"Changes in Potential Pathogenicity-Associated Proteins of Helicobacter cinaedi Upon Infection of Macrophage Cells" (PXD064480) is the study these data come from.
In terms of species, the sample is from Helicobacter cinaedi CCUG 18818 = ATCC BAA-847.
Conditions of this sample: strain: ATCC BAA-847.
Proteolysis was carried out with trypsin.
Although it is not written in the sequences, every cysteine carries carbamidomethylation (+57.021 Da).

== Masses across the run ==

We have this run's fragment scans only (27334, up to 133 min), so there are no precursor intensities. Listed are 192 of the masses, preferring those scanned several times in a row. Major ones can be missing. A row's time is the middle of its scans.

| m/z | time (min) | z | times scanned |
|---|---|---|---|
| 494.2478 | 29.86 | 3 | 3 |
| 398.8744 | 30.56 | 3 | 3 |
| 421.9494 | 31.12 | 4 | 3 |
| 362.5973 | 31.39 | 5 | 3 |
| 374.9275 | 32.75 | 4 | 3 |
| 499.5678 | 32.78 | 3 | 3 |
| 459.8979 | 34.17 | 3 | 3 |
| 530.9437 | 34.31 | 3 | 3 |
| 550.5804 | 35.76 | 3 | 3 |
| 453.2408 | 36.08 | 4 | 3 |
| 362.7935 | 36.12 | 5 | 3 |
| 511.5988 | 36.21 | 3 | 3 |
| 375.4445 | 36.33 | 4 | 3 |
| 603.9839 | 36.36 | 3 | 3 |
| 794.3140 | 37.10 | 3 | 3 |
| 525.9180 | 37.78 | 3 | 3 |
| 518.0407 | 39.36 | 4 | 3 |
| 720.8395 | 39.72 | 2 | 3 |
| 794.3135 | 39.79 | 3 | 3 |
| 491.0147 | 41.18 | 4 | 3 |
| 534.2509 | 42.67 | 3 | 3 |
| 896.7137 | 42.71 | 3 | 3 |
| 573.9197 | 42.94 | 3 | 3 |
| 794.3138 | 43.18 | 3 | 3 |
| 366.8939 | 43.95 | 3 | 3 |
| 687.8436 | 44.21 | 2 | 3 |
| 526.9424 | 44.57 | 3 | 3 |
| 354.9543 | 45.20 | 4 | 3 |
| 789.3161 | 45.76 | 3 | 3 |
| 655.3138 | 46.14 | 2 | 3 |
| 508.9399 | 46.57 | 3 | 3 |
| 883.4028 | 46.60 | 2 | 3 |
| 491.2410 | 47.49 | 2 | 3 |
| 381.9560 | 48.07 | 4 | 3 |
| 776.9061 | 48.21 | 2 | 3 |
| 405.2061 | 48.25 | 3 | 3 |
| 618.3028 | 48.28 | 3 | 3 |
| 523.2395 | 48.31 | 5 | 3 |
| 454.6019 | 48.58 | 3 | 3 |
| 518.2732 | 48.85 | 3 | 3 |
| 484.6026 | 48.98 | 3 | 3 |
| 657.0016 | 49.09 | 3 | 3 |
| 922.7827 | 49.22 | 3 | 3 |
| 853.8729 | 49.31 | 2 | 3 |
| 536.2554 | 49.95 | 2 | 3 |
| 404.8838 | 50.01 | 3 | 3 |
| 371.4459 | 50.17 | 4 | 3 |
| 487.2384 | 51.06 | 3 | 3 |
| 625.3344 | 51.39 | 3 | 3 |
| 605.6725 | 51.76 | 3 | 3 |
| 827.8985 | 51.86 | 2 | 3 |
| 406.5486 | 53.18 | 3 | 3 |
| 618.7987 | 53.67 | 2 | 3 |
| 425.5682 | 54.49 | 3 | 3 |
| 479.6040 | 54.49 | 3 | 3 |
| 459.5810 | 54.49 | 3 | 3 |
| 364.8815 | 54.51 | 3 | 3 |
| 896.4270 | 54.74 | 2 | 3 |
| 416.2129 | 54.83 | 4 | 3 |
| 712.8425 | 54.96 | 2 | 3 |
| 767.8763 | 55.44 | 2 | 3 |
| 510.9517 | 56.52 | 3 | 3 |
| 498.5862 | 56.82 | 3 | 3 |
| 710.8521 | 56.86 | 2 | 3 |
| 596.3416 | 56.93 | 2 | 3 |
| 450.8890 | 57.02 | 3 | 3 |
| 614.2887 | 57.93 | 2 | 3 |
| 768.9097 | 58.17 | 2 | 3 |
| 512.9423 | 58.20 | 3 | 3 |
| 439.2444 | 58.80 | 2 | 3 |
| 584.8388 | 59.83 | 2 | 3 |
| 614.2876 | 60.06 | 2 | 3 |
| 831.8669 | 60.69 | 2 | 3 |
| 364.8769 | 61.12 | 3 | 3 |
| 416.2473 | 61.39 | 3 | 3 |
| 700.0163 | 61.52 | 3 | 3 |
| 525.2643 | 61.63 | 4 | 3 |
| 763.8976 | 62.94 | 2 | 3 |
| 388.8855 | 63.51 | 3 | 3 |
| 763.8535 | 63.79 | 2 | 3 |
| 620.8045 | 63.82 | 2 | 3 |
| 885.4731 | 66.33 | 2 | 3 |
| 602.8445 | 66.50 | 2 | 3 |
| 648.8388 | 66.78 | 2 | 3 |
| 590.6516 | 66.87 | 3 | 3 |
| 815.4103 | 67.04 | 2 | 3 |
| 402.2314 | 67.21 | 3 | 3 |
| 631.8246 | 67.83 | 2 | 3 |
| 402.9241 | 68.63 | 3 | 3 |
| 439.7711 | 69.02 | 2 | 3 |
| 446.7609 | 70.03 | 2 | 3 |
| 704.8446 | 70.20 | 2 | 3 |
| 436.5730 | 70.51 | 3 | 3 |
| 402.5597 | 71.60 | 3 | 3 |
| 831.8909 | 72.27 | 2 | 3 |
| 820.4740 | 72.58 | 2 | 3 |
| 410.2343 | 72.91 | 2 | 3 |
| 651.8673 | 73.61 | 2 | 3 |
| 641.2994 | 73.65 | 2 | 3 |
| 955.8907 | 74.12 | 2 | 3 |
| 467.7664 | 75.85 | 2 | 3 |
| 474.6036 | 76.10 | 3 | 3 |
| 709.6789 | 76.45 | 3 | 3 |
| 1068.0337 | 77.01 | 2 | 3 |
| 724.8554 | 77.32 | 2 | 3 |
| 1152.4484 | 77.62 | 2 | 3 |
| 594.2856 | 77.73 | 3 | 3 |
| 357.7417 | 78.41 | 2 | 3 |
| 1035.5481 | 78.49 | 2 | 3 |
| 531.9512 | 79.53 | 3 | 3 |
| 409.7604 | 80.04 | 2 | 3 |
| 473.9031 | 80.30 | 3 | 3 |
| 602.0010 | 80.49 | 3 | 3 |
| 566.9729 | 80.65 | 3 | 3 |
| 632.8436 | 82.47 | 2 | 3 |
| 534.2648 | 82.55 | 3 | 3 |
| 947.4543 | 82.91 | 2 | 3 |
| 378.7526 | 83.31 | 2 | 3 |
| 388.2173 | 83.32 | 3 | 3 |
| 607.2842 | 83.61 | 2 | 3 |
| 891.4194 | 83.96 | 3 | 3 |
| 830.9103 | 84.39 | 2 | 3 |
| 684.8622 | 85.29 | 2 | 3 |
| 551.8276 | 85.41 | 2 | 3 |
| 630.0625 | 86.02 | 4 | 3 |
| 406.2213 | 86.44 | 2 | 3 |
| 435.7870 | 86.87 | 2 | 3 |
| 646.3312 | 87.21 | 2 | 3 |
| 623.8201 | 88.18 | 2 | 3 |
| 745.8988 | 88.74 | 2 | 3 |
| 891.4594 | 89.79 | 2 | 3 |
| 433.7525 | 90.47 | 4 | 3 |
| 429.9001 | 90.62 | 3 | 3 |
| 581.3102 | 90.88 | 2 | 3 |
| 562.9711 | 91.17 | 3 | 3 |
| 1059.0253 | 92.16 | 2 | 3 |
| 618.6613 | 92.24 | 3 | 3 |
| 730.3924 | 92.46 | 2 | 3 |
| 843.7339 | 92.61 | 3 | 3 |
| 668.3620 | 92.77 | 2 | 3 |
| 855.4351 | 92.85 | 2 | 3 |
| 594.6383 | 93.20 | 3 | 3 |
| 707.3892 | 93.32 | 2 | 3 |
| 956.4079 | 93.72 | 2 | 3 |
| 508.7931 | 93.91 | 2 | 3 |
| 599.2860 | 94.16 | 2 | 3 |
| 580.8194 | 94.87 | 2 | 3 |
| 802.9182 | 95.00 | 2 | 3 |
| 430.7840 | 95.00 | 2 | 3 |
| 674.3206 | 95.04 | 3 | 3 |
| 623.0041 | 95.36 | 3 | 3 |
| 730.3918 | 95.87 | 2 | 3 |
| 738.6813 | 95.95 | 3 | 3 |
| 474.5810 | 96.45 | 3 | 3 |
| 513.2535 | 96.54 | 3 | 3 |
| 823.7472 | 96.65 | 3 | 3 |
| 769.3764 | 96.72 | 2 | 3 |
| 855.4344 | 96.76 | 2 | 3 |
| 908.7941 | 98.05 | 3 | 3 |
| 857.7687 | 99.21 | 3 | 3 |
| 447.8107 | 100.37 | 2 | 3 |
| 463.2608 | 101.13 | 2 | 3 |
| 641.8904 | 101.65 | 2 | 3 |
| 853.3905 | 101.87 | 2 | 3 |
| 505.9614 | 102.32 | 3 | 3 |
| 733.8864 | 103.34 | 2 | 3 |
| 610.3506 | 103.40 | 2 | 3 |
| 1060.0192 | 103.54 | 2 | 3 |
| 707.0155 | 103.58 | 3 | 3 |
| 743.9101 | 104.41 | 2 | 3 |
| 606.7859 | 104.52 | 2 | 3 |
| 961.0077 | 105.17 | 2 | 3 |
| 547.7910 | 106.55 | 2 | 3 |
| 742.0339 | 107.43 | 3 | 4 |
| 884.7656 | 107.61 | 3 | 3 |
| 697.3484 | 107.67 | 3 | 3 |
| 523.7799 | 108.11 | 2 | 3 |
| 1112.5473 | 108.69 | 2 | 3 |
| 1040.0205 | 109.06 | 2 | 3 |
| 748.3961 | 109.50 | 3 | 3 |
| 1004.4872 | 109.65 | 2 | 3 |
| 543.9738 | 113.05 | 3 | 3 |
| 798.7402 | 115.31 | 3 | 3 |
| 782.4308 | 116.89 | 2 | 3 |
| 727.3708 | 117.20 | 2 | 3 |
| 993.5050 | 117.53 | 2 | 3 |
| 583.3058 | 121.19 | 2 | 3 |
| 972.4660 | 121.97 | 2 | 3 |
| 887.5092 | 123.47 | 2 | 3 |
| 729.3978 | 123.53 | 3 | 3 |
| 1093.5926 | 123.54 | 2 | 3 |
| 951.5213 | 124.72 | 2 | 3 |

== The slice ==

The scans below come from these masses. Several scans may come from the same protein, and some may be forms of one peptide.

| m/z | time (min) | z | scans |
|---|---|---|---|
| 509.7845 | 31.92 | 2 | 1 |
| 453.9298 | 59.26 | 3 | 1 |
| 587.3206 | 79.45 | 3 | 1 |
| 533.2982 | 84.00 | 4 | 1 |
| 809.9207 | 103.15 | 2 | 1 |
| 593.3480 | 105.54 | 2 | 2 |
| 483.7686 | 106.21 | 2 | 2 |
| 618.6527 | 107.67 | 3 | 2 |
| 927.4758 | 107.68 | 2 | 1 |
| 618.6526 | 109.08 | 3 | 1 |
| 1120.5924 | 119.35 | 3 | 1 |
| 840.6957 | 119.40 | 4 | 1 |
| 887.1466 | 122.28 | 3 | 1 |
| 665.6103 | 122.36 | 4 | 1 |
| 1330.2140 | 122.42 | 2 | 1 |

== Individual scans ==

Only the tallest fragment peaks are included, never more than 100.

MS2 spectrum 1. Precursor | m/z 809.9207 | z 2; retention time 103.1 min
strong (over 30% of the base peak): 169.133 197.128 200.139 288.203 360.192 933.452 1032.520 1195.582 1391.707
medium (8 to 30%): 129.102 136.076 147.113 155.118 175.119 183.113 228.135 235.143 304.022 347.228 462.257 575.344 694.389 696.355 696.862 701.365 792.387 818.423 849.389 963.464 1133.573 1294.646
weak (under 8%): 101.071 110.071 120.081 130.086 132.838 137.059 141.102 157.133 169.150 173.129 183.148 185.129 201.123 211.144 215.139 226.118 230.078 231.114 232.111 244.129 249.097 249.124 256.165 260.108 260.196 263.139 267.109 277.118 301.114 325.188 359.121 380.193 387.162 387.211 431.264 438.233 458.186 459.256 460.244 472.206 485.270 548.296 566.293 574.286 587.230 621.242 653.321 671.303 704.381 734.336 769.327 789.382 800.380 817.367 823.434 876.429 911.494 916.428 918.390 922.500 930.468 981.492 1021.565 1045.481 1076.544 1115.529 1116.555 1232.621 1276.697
Annotation: 147.113 = y1 | 260.196 = y2 | 347.228 = y3 | 462.257 = y4 | 575.344 = y5 | 704.381 = y6 | 818.423 = y7 | 933.452 = y8 | 1032.520 = y9 | 1195.582 = y10 | 1294.646 = y11 | 1391.707 = y12 | 696.355 = y12 2+ | 228.135 = b2 | 325.188 = b3 | 129.102 = y1-H2O | 130.086 = y1-NH3 | 916.428 = y8-NH3 | 200.139 = a2 | 169.133 = int(PV-CO) | 173.129 = int(SI-CO) | 183.113 = int(SI-H2O) | 183.148 = int(IP-CO) | 197.128 = int(PV) | 201.123 = int(SI) | 211.144 = int(IP) | 230.078 = int(DN) | 235.143 = int(VY-CO) | 263.139 = int(VY) | 359.121 = int(DNE) | 360.192 = int(PVY) | 458.186 = int(VDNE) | 459.256 = int(PVYV) | 472.206 = int(DNEL) | 574.286 = int(PVYVD) | 136.076 = imm Y | 696.862 = y12 2+ isotope
Proposed peptides: {"NIPVYVDNELDSIK": "almost certain, 99%"}

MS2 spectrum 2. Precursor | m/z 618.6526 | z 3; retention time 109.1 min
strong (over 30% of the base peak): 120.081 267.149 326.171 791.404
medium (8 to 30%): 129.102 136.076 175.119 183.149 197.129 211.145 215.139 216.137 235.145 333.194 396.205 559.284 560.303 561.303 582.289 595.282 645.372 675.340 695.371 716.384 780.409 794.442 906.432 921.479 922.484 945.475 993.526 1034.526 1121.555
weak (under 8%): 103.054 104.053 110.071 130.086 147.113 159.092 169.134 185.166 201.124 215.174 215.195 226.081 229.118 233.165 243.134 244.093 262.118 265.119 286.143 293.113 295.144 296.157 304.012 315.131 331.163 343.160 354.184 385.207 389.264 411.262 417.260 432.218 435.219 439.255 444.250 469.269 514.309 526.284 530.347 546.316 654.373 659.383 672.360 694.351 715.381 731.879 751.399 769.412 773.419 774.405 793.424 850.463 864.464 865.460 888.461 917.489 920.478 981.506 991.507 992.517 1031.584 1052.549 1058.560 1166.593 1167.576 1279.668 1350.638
Annotation: 175.119 = y1 | 432.218 = y3 | 595.282 = y4 | 694.351 = y5 | 791.404 = y6 | 396.205 = y6 2+ | 906.432 = y7 | 1034.526 = y8 | 1121.555 = y9 | 675.340 = y11 2+ | 731.879 = y12 2+ | 780.409 = y13 2+ | 295.144 = b2 | 715.381 = b6-H2O | 267.149 = a2 | 169.134 = int(PV-CO) | 183.149 = int(PL-CO) | 197.129 = int(PV) | 201.124 = int(LS) | 211.145 = int(PL) | 229.118 = int(LD) | 326.171 = int(PLD) | 331.163 = int(SKD) | 439.255 = int(PLDL) | 526.284 = int(PLDLS) | 120.081 = imm F | 136.076 = imm Y
Proposed peptides: {"FFPLDLSKDPVYQER": "almost certain, 99%"}

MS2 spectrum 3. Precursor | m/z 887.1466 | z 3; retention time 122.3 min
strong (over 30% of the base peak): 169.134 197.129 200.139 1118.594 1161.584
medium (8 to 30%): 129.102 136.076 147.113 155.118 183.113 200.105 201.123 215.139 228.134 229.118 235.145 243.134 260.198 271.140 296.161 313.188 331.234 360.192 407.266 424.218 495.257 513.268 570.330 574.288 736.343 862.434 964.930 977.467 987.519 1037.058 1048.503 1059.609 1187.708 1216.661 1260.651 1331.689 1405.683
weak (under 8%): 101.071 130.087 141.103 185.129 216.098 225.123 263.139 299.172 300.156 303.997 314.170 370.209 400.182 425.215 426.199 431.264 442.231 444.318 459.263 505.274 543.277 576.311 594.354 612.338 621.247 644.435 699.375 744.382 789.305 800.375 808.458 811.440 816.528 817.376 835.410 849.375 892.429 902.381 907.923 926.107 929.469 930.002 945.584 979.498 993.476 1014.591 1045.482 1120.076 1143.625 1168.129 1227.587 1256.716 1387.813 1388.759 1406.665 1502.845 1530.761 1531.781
Relative to scan 1, the neutral mass is about 1040.59 Da heavier. The peaks in common include scan 1's b2, y1 and y2. Shifted by that mass, divided by the ion's charge: scan 1's y3 to 1387.813 (y13 here), y4 to 1502.845 (y14 here), y12 2+ to 1216.661 (y22 2+ here).
Annotation: 147.113 = y1 | 260.198 = y2 | 331.234 = y3 | 444.318 = y4 | 644.435 = y6 | 816.528 = y8 | 1059.609 = y10 | 1187.708 = y11 | 594.354 = y11 2+ | 1387.813 = y13 | 1502.845 = y14 | 808.458 = y15 2+ | 930.002 = y17 2+ | 987.519 = y18 2+ | 1037.058 = y19 2+ | 1118.594 = y20 2+ | 1168.129 = y21 2+ | 1216.661 = y22 2+ | 811.440 = y22 3+ | 228.134 = b2 | 129.102 = y1-H2O | 130.087 = y1-NH3 | 200.139 = a2 | 360.192 = int(PVY) | 459.263 = int(PVYV) | 574.288 = int(PVYVD) | 136.076 = imm Y
Proposed peptides: {"NIPVYVDNELDSIKNEATSLLAIK": "almost certain, 99%"}
Probable second peptide in the scan: EIAQAVLADYEYFLK (2+), giving 243.134 = b2 | 314.170 = b3 | 407.266 = y3 | 442.231 = b4 | 513.268 = b5 | 570.330 = y4 | 612.338 = b6 | 699.375 = y5 | 862.434 = y6 | 977.467 = y7 | 1048.503 = y8 | 1161.584 = y9 | 1260.651 = y10 | 1331.689 = y11

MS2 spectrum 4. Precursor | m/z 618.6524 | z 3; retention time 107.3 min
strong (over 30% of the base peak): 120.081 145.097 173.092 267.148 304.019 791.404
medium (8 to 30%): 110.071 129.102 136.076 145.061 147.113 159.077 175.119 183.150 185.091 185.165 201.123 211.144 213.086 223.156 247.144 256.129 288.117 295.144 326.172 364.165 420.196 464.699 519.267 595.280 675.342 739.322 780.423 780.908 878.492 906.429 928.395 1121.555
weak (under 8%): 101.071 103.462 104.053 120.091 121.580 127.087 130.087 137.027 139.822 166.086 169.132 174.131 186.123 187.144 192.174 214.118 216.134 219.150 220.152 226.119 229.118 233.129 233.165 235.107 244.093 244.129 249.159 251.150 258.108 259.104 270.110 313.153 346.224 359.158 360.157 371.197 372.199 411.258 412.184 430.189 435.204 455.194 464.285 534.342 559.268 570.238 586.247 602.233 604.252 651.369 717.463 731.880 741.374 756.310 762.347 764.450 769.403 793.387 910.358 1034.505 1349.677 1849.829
Same precursor as scan 2, but 2 min earlier. Recurring here: that scan's b2, y1, y4, y6, y7, y9, y11 2+ and y12 2+.
Annotation: 175.119 = y1 | 595.280 = y4 | 791.404 = y6 | 906.429 = y7 | 1121.555 = y9 | 1349.677 = y11 | 675.342 = y11 2+ | 731.880 = y12 2+ | 295.144 = b2 | 267.148 = a2 | 326.172 = int(PLD) | 101.071 = imm Q | 120.081 = imm F | 136.076 = imm Y
Proposed peptides: {"FFPLDLSKDPVYQER": "almost certain, 99%"}

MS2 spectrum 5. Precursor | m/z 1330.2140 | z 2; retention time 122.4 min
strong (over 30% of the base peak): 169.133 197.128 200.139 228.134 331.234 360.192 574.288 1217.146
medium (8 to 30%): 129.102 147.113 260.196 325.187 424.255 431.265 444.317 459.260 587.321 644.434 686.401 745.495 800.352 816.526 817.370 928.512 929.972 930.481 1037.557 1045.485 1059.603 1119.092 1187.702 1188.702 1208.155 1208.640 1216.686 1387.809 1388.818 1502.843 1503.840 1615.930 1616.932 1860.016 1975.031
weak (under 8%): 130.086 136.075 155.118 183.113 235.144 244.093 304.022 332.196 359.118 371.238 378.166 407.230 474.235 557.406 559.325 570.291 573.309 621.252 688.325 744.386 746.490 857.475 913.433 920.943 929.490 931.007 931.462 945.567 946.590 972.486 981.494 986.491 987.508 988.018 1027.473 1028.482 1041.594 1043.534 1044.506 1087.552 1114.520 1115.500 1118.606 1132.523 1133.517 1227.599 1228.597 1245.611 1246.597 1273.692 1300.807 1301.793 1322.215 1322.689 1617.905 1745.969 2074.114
The same neutral mass as scan 3, in a different charge state and at about the same time. Shared peaks include that scan's y4, y6, y8, y10, y11, y13, y14 and y20 2+.
Annotation: 147.113 = y1 | 260.196 = y2 | 331.234 = y3 | 444.317 = y4 | 557.406 = y5 | 644.434 = y6 | 816.526 = y8 | 945.567 = y9 | 1059.603 = y10 | 1187.702 = y11 | 1387.809 = y13 | 1502.843 = y14 | 1615.930 = y15 | 1118.606 = y20 2+ | 228.134 = b2 | 325.187 = b3 | 424.255 = b4 | 587.321 = b5 | 1044.506 = b9 | 129.102 = y1-H2O | 130.086 = y1-NH3 | 1041.594 = y10-H2O | 1208.155 = y22-NH3 2+ | 407.230 = b4-NH3 | 570.291 = b5-NH3 | 1027.473 = b9-NH3 | 200.139 = a2 | 559.325 = a5 | 359.118 = int(DNE) | 360.192 = int(PVY) | 378.166 = int(YVD) | 459.260 = int(PVYV) | 574.288 = int(PVYVD) | 136.075 = imm Y | 1028.482 = b9-NH3 isotope | 1188.702 = y11 isotope | 1388.818 = y13 isotope | 1503.840 = y14 isotope | 1616.932 = y15 isotope
Proposed peptides: {"NIPVYVDNELDSIKNEATSLLAIK": "almost certain, 99%"}

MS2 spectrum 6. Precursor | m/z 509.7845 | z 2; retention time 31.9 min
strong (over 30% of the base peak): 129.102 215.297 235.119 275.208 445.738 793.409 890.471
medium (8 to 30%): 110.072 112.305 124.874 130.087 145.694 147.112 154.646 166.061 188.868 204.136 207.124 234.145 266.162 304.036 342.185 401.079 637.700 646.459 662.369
Annotation: 147.112 = y1 | 234.145 = y2 | 662.369 = y6 | 793.409 = y7 | 890.471 = y8 | 445.738 = y8 2+ | 129.102 = y1-H2O | 130.087 = y1-NH3 | 342.185 = int(PML)
Proposed peptides: {"KPMLESVSK": "almost certain, 99%"}

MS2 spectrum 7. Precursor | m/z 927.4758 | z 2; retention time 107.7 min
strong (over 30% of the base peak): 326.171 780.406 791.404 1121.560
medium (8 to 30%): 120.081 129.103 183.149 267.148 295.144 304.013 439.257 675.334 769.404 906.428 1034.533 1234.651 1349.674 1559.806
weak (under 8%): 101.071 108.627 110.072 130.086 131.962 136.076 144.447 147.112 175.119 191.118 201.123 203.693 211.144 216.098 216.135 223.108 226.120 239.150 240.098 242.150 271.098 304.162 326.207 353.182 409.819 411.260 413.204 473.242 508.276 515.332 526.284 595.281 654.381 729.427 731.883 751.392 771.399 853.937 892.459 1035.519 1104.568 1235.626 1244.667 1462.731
The same neutral mass as scan 2, at another charge. Recurring here: that scan's y4, y6, y7, y8, y9, y11 2+, y12 2+ and y13 2+.
Annotation: 175.119 = y1 | 304.162 = y2 | 595.281 = y4 | 791.404 = y6 | 906.428 = y7 | 1034.533 = y8 | 1121.560 = y9 | 1234.651 = y10 | 1349.674 = y11 | 675.334 = y11 2+ | 1462.731 = y12 | 731.883 = y12 2+ | 1559.806 = y13 | 780.406 = y13 2+ | 853.937 = y14 2+ | 295.144 = b2 | 771.399 = y13-H2O 2+ | 267.148 = a2 | 183.149 = int(PL-CO) | 201.123 = int(LS) | 211.144 = int(PL) | 216.135 = int(SK) | 326.171 = int(PLD) | 439.257 = int(PLDL) | 473.242 = int(FPLD) | 526.284 = int(PLDLS) | 654.381 = int(PLDLSK) | 101.071 = imm Q | 120.081 = imm F | 136.076 = imm Y
Proposed peptides: {"FFPLDLSKDPVYQER": "almost certain, 99%"}

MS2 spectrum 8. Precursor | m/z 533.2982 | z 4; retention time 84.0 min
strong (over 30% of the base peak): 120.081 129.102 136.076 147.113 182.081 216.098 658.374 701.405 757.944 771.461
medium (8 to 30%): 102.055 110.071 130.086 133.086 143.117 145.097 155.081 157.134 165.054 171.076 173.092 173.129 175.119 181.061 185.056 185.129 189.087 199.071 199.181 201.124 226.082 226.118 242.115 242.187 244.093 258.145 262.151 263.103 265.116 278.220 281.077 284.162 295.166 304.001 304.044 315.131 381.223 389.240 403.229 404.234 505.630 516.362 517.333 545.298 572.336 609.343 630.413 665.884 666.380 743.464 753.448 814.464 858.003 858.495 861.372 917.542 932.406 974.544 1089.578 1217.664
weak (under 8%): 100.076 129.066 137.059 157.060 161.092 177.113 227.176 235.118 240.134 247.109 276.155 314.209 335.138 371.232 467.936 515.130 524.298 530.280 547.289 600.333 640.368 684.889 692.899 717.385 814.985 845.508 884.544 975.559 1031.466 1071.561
Annotation: 147.113 = y1 | 276.155 = y2 | 389.240 = y3 | 517.333 = y4 | 630.413 = y5 | 974.544 = y8 | 1089.578 = y9 | 545.298 = y9 2+ | 1217.664 = y10 | 609.343 = y10 2+ | 665.884 = y11 2+ | 701.405 = y12 2+ | 467.936 = y12 3+ | 757.944 = y13 2+ | 505.630 = y13 3+ | 858.003 = y15 2+ | 572.336 = y15 3+ | 244.093 = b2 | 315.131 = b3 | 129.102 = y1-H2O | 130.086 = y1-NH3 | 258.145 = y2-H2O | 371.232 = y3-H2O | 1071.561 = y9-H2O | 600.333 = y10-H2O 2+ | 226.082 = b2-H2O | 216.098 = a2 | 314.209 = int(SLL) | 102.055 = imm E | 666.380 = y11 2+ isotope
Proposed peptides: {"NEATSLLAIKDSEQLKLEK": "almost certain, 99%"}

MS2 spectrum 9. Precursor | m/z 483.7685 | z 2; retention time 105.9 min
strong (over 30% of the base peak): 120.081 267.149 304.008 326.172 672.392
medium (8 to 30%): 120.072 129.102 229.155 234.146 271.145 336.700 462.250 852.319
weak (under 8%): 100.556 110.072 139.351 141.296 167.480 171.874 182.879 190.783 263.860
Compared with scan 7, the neutral mass is about 887.41 Da lighter. Shifted by that mass, divided by the ion's charge: that scan's y9 to 234.146 (y2 here), y11 to 462.250 (y4 here), y13 to 672.392 (y6 here), y13 2+ to 336.700 (y6 2+ here).
Annotation: 234.146 = y2 | 462.250 = y4 | 672.392 = y6 | 336.700 = y6 2+ | 129.102 = y1-H2O | 267.149 = a2 | 326.172 = int(PLD) | 120.081 = imm F
Proposed peptides: {"FFPLDLSK": "highly likely, 90%"}

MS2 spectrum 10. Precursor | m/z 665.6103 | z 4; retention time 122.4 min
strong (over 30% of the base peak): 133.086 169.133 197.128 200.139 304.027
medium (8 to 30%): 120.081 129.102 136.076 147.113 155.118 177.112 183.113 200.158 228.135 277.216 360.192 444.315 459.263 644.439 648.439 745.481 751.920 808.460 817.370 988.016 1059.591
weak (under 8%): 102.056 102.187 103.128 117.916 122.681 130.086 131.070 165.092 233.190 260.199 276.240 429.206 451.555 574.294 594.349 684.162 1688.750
Same neutral mass as scan 5, at another charge and at about the same time. Recurring here: that scan's b2, y1, y2, y4, y6 and y10.
Annotation: 147.113 = y1 | 260.199 = y2 | 444.315 = y4 | 644.439 = y6 | 745.481 = y7 | 1059.591 = y10 | 594.349 = y11 2+ | 751.920 = y14 2+ | 808.460 = y15 2+ | 228.135 = b2 | 129.102 = y1-H2O | 130.086 = y1-NH3 | 200.139 = a2 | 360.192 = int(PVY) | 102.056 = imm E | 136.076 = imm Y
Proposed peptides: {"NIPVYVDNELDSIKNEATSLLAIK": "highly likely, 90%"}

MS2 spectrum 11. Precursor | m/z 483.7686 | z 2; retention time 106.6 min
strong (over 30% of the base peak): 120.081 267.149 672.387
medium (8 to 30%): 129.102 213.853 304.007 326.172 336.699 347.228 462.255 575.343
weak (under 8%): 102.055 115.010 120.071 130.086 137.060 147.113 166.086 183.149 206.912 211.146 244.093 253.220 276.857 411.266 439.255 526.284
The same precursor as scan 9. The peaks in common include that scan's y4, y6 and y6 2+.
Annotation: 147.113 = y1 | 347.228 = y3 | 462.255 = y4 | 575.343 = y5 | 672.387 = y6 | 336.699 = y6 2+ | 129.102 = y1-H2O | 130.086 = y1-NH3 | 267.149 = a2 | 183.149 = int(PL-CO) | 211.146 = int(PL) | 326.172 = int(PLD) | 439.255 = int(PLDL) | 526.284 = int(PLDLS) | 120.081 = imm F
Proposed peptides: {"FFPLDLSK": "almost certain, 99%"}

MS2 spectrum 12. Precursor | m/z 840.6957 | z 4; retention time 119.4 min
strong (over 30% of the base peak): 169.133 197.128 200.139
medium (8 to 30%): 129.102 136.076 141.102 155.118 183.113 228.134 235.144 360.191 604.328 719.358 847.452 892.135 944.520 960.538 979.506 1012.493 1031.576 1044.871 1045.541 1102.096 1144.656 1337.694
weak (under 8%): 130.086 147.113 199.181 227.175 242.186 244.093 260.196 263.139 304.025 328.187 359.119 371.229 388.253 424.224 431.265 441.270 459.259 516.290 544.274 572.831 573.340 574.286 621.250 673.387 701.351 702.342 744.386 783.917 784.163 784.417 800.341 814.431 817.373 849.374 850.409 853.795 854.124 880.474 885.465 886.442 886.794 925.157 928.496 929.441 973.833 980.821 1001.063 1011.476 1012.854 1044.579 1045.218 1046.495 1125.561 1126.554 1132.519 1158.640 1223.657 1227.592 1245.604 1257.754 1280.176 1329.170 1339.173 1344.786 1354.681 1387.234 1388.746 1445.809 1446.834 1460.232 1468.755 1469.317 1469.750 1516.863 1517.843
Relative to scan 3, this peptide measures about 700.34 Da heavier. The peaks in common include that scan's b2, y1 and y2. Moved by the same mass, divided by the ion's charge: scan 3's y3 to 1031.576 (y9 here), y4 to 1144.656 (y10 here), y6 to 1344.786 (y12 here), y8 to 1516.863 (y14 here), y11 2+ to 944.520 (y17 2+ here).
Annotation: 147.113 = y1 | 260.196 = y2 | 388.253 = y3 | 604.328 = y5 | 719.358 = y6 | 847.452 = y7 | 424.224 = y7 2+ | 960.538 = y8 | 1031.576 = y9 | 516.290 = y9 2+ | 1144.656 = y10 | 572.831 = y10 2+ | 1257.754 = y11 | 1344.786 = y12 | 1445.809 = y13 | 1516.863 = y14 | 880.474 = y16 2+ | 944.520 = y17 2+ | 1001.063 = y18 2+ | 1044.579 = y19 2+ | 1102.096 = y20 2+ | 1158.640 = y21 2+ | 1280.176 = y23 2+ | 853.795 = y23 3+ | 1337.694 = y24 2+ | 892.135 = y24 3+ | 1387.234 = y25 2+ | 925.157 = y25 3+ | 1468.755 = y26 2+ | 979.506 = y26 3+ | 1044.871 = y28 3+ | 783.917 = y28 4+ | 228.134 = b2 | 129.102 = y1-H2O | 130.086 = y1-NH3 | 242.186 = y2-H2O | 371.229 = y3-NH3 | 701.351 = y6-H2O | 1329.170 = y24-NH3 2+ | 1460.232 = y26-NH3 2+ | 200.139 = a2 | 169.133 = int(PV-CO) | 197.128 = int(PV) | 199.181 = int(LL-CO) | 227.175 = int(LL) | 235.144 = int(VY-CO) | 244.093 = int(NE) | 263.139 = int(VY) | 359.119 = int(DNE) | 360.191 = int(PVY) | 459.259 = int(PVYV) | 574.286 = int(PVYVD) | 136.076 = imm Y | 784.163 = y28 4+ isotope | 784.417 = y28 4+ 2nd isotope | 854.124 = y23 3+ isotope
Proposed peptides: {"NIPVYVDNELDSIKNEATSLLAIKDSEQLK": "almost certain, 99%"}

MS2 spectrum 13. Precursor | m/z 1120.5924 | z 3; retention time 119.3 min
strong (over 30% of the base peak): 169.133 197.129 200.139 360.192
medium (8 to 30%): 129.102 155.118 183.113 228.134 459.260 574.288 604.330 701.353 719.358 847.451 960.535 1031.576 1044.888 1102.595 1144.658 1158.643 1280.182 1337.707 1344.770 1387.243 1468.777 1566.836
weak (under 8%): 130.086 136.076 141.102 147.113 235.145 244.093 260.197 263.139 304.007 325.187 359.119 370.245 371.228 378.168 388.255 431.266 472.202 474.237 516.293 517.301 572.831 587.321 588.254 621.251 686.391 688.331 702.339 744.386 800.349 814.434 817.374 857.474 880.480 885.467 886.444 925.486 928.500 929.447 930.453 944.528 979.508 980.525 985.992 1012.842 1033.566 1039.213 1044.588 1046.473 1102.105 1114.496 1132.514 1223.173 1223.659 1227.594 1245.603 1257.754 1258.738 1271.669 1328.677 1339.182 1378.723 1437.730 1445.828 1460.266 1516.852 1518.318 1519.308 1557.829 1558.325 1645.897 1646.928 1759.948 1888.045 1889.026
The same neutral mass as scan 12, in a different charge state and at about the same time. Recurring here: scan 12's y19 2+, y20 2+, y21 2+, y23 2+, y24 2+, y25 2+, y26 2+ and y28 3+.
Annotation: 147.113 = y1 | 260.197 = y2 | 388.255 = y3 | 517.301 = y4 | 604.330 = y5 | 719.358 = y6 | 847.451 = y7 | 960.535 = y8 | 1031.576 = y9 | 516.293 = y9 2+ | 1144.658 = y10 | 572.831 = y10 2+ | 1257.754 = y11 | 1344.770 = y12 | 1445.828 = y13 | 1516.852 = y14 | 1645.897 = y15 | 1759.948 = y16 | 880.480 = y16 2+ | 1888.045 = y17 | 944.528 = y17 2+ | 1044.588 = y19 2+ | 1102.105 = y20 2+ | 1158.643 = y21 2+ | 1223.173 = y22 2+ | 1280.182 = y23 2+ | 1337.707 = y24 2+ | 1387.243 = y25 2+ | 1468.777 = y26 2+ | 1518.318 = y27 2+ | 1566.836 = y28 2+ | 1044.888 = y28 3+ | 228.134 = b2 | 325.187 = b3 | 587.321 = b5 | 686.391 = b6 | 1378.723 = b25 2+ | 129.102 = y1-H2O | 130.086 = y1-NH3 | 370.245 = y3-H2O | 371.228 = y3-NH3 | 701.353 = y6-H2O | 702.339 = y6-NH3 | 814.434 = y15-H2O 2+ | 1271.669 = y23-NH3 2+ | 1328.677 = y24-H2O 2+ | 1460.266 = y26-NH3 2+ | 1557.829 = y28-H2O 2+ | 1558.325 = y28-NH3 2+ | 200.139 = a2 | 169.133 = int(PV-CO) | 197.129 = int(PV) | 235.145 = int(VY-CO) | 244.093 = int(NE) | 263.139 = int(VY) | 359.119 = int(DNE) | 360.192 = int(PVY) | 378.168 = int(YVD) | 459.260 = int(PVYV) | 472.202 = int(DNEL) | 574.288 = int(PVYVD) | 688.331 = int(PVYVDN) | 136.076 = imm Y
Proposed peptides: {"NIPVYVDNELDSIKNEATSLLAIKDSEQLK": "almost certain, 99%"}

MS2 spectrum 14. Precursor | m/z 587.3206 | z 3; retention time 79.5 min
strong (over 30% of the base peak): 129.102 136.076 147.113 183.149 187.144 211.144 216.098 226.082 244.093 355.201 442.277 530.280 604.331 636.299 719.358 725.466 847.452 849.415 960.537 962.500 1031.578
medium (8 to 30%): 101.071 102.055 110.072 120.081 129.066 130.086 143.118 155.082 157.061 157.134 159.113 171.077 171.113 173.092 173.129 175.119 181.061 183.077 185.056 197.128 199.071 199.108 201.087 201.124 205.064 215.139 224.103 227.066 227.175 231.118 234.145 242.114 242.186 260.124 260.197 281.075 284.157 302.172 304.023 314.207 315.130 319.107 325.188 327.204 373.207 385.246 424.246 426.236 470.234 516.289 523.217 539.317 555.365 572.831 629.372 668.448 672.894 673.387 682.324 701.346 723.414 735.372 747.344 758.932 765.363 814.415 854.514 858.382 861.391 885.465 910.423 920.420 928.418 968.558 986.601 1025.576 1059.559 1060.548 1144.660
Compared with scan 8, the neutral mass is about 370.22 Da lighter. Shared peaks include scan 8's b2, b3 and y1. Moved by the same mass, divided by the ion's charge: that scan's y8 to 604.331 (y5 here), y9 to 719.358 (y6 here), y10 to 847.452 (y7 here), y12 2+ to 516.289 (y9 2+ here), y13 2+ to 572.831 (y10 2+ here).
Annotation: 147.113 = y1 | 260.197 = y2 | 604.331 = y5 | 719.358 = y6 | 847.452 = y7 | 960.537 = y8 | 1031.578 = y9 | 516.289 = y9 2+ | 1144.660 = y10 | 572.831 = y10 2+ | 629.372 = y11 2+ | 672.894 = y12 2+ | 723.414 = y13 2+ | 758.932 = y14 2+ | 244.093 = b2 | 315.130 = b3 | 129.102 = y1-H2O | 130.086 = y1-NH3 | 242.186 = y2-H2O | 701.346 = y6-H2O | 226.082 = b2-H2O | 227.066 = b2-NH3 | 216.098 = a2 | 242.114 = int(ATS-H2O) | 260.124 = int(ATS) | 302.172 = int(TSL) | 314.207 = int(SLL) | 373.207 = int(ATSL) | 385.246 = int(SLLA) | 101.071 = imm Q | 102.055 = imm E
Proposed peptides: {"NEATSLLAIKDSEQLK": "almost certain, 99%"}
Probable second peptide in the scan: M[Oxidation]GNEGLIPGLR (2+), giving 175.119 = y1 | 205.064 = b2 | 319.107 = b3 | 442.277 = y4 | 555.365 = y5 | 668.448 = y6 | 725.466 = y7 | 854.514 = y8 | 968.558 = y9 | 1025.576 = y10

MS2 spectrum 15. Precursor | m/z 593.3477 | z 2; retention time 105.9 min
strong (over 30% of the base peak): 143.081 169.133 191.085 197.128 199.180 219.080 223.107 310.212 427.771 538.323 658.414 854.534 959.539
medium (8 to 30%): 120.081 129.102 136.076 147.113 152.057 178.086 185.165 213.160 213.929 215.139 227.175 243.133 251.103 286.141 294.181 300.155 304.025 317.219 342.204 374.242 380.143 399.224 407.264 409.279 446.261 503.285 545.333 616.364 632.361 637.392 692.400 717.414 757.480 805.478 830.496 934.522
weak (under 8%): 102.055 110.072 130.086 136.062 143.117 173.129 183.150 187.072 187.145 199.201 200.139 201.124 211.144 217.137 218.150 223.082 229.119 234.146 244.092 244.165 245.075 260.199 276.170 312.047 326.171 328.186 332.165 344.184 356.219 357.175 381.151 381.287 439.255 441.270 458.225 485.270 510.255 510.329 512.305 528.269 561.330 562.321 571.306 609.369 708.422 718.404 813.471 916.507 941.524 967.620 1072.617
Annotation: 147.113 = y1 | 218.150 = y2 | 317.219 = y3 | 446.261 = y4 | 545.333 = y5 | 658.414 = y6 | 757.480 = y7 | 854.534 = y8 | 427.771 = y8 2+ | 967.620 = y9 | 219.080 = b2 | 332.165 = b3 | 129.102 = y1-H2O | 130.086 = y1-NH3 | 200.139 = y2-H2O | 201.124 = y2-NH3 | 191.085 = a2 | 300.155 = int(EVA) | 310.212 = int(IPV) | 328.186 = int(VEV) | 342.204 = int(IVE) | 399.224 = int(VEVA) | 409.279 = int(PVIV) | 441.270 = int(VIVE) | 538.323 = int(PVIVE) | 637.392 = int(PVIVEV) | 102.055 = imm E
Proposed peptides: {"SMIPVIVEVAK": "almost certain, 99%"}

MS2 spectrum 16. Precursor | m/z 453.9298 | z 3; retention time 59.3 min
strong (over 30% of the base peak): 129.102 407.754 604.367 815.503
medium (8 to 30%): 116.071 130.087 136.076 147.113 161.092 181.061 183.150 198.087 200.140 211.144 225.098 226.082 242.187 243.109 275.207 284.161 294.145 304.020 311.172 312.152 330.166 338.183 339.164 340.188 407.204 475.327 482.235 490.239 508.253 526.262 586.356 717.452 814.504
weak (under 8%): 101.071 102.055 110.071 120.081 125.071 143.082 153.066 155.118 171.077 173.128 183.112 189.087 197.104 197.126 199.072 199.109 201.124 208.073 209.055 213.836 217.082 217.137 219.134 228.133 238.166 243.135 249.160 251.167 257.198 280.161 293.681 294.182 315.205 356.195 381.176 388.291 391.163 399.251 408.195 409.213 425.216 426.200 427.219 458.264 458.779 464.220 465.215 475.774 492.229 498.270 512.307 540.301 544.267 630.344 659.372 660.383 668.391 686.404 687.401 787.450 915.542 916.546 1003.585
Annotation: 147.113 = y1 | 275.207 = y2 | 388.291 = y3 | 475.327 = y4 | 238.166 = y4 2+ | 604.367 = y5 | 717.452 = y6 | 814.504 = y7 | 407.754 = y7 2+ | 915.542 = y8 | 243.109 = b2 | 356.195 = b3 | 544.267 = b5 | 129.102 = y1-H2O | 130.087 = y1-NH3 | 257.198 = y2-H2O | 586.356 = y5-H2O | 293.681 = y5-H2O 2+ | 225.098 = b2-H2O | 226.082 = b2-NH3 | 338.183 = b3-H2O | 339.164 = b3-NH3 | 425.216 = b4-H2O | 426.200 = b4-NH3 | 526.262 = b5-H2O | 101.071 = a1 | 330.166 = int(LES) | 340.188 = int(PLE) | 427.219 = int(PLES) | 458.264 = int(ESLK) | 540.301 = int(PLESL) | 102.055 = imm E | 294.182 = y5-H2O 2+ isotope | 815.503 = y7 isotope | 916.546 = y8 isotope
Proposed peptides: {"QNLSTPLESLKK as its M+2 isotope": "almost certain, 99%"}

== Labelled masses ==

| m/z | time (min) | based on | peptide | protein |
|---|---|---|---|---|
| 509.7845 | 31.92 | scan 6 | KPMLESVSK | C4-dicarboxylate transporter DcuA (A0AAI8QHT3) |
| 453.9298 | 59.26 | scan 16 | QNLSTPLESLKK as its M+2 isotope | C4-dicarboxylate transporter DcuA (A0AAI8QHT3) |
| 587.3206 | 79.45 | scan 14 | NEATSLLAIKDSEQLK | C4-dicarboxylate transporter DcuA (A0AAI8QHT3) |
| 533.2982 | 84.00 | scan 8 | NEATSLLAIKDSEQLKLEK | C4-dicarboxylate transporter DcuA (A0AAI8QHT3) |
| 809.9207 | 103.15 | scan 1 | NIPVYVDNELDSIK | C4-dicarboxylate transporter DcuA (A0AAI8QHT3) |
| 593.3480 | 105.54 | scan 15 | SMIPVIVEVAK | C4-dicarboxylate transporter DcuA (A0AAI8QHT3) |
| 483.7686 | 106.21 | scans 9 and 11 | FFPLDLSK | C4-dicarboxylate transporter DcuA (A0AAI8QHT3) |
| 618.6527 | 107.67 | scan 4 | FFPLDLSKDPVYQER | C4-dicarboxylate transporter DcuA (A0AAI8QHT3) |
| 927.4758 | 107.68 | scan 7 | FFPLDLSKDPVYQER | C4-dicarboxylate transporter DcuA (A0AAI8QHT3) |
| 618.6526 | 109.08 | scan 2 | FFPLDLSKDPVYQER | C4-dicarboxylate transporter DcuA (A0AAI8QHT3) |
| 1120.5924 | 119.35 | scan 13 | NIPVYVDNELDSIKNEATSLLAIKDSEQLK | C4-dicarboxylate transporter DcuA (A0AAI8QHT3) |
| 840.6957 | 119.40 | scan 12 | NIPVYVDNELDSIKNEATSLLAIKDSEQLK | C4-dicarboxylate transporter DcuA (A0AAI8QHT3) |
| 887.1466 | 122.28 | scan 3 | NIPVYVDNELDSIKNEATSLLAIK | C4-dicarboxylate transporter DcuA (A0AAI8QHT3) |
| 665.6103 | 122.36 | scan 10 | NIPVYVDNELDSIKNEATSLLAIK | C4-dicarboxylate transporter DcuA (A0AAI8QHT3) |
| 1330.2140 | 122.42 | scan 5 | NIPVYVDNELDSIKNEATSLLAIK | C4-dicarboxylate transporter DcuA (A0AAI8QHT3) |

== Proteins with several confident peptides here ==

- Scans 1, 2, 3, 4, 5, 6, 7, 8, 9, 10, 11, 12, 13, 14, 15 and 16: 10 peptides of C4-dicarboxylate transporter DcuA (HCBAA847_2141, A0AAI8QHT3). These scans cover residues 115-125, 194-208 and 256-309 of its 579 residues.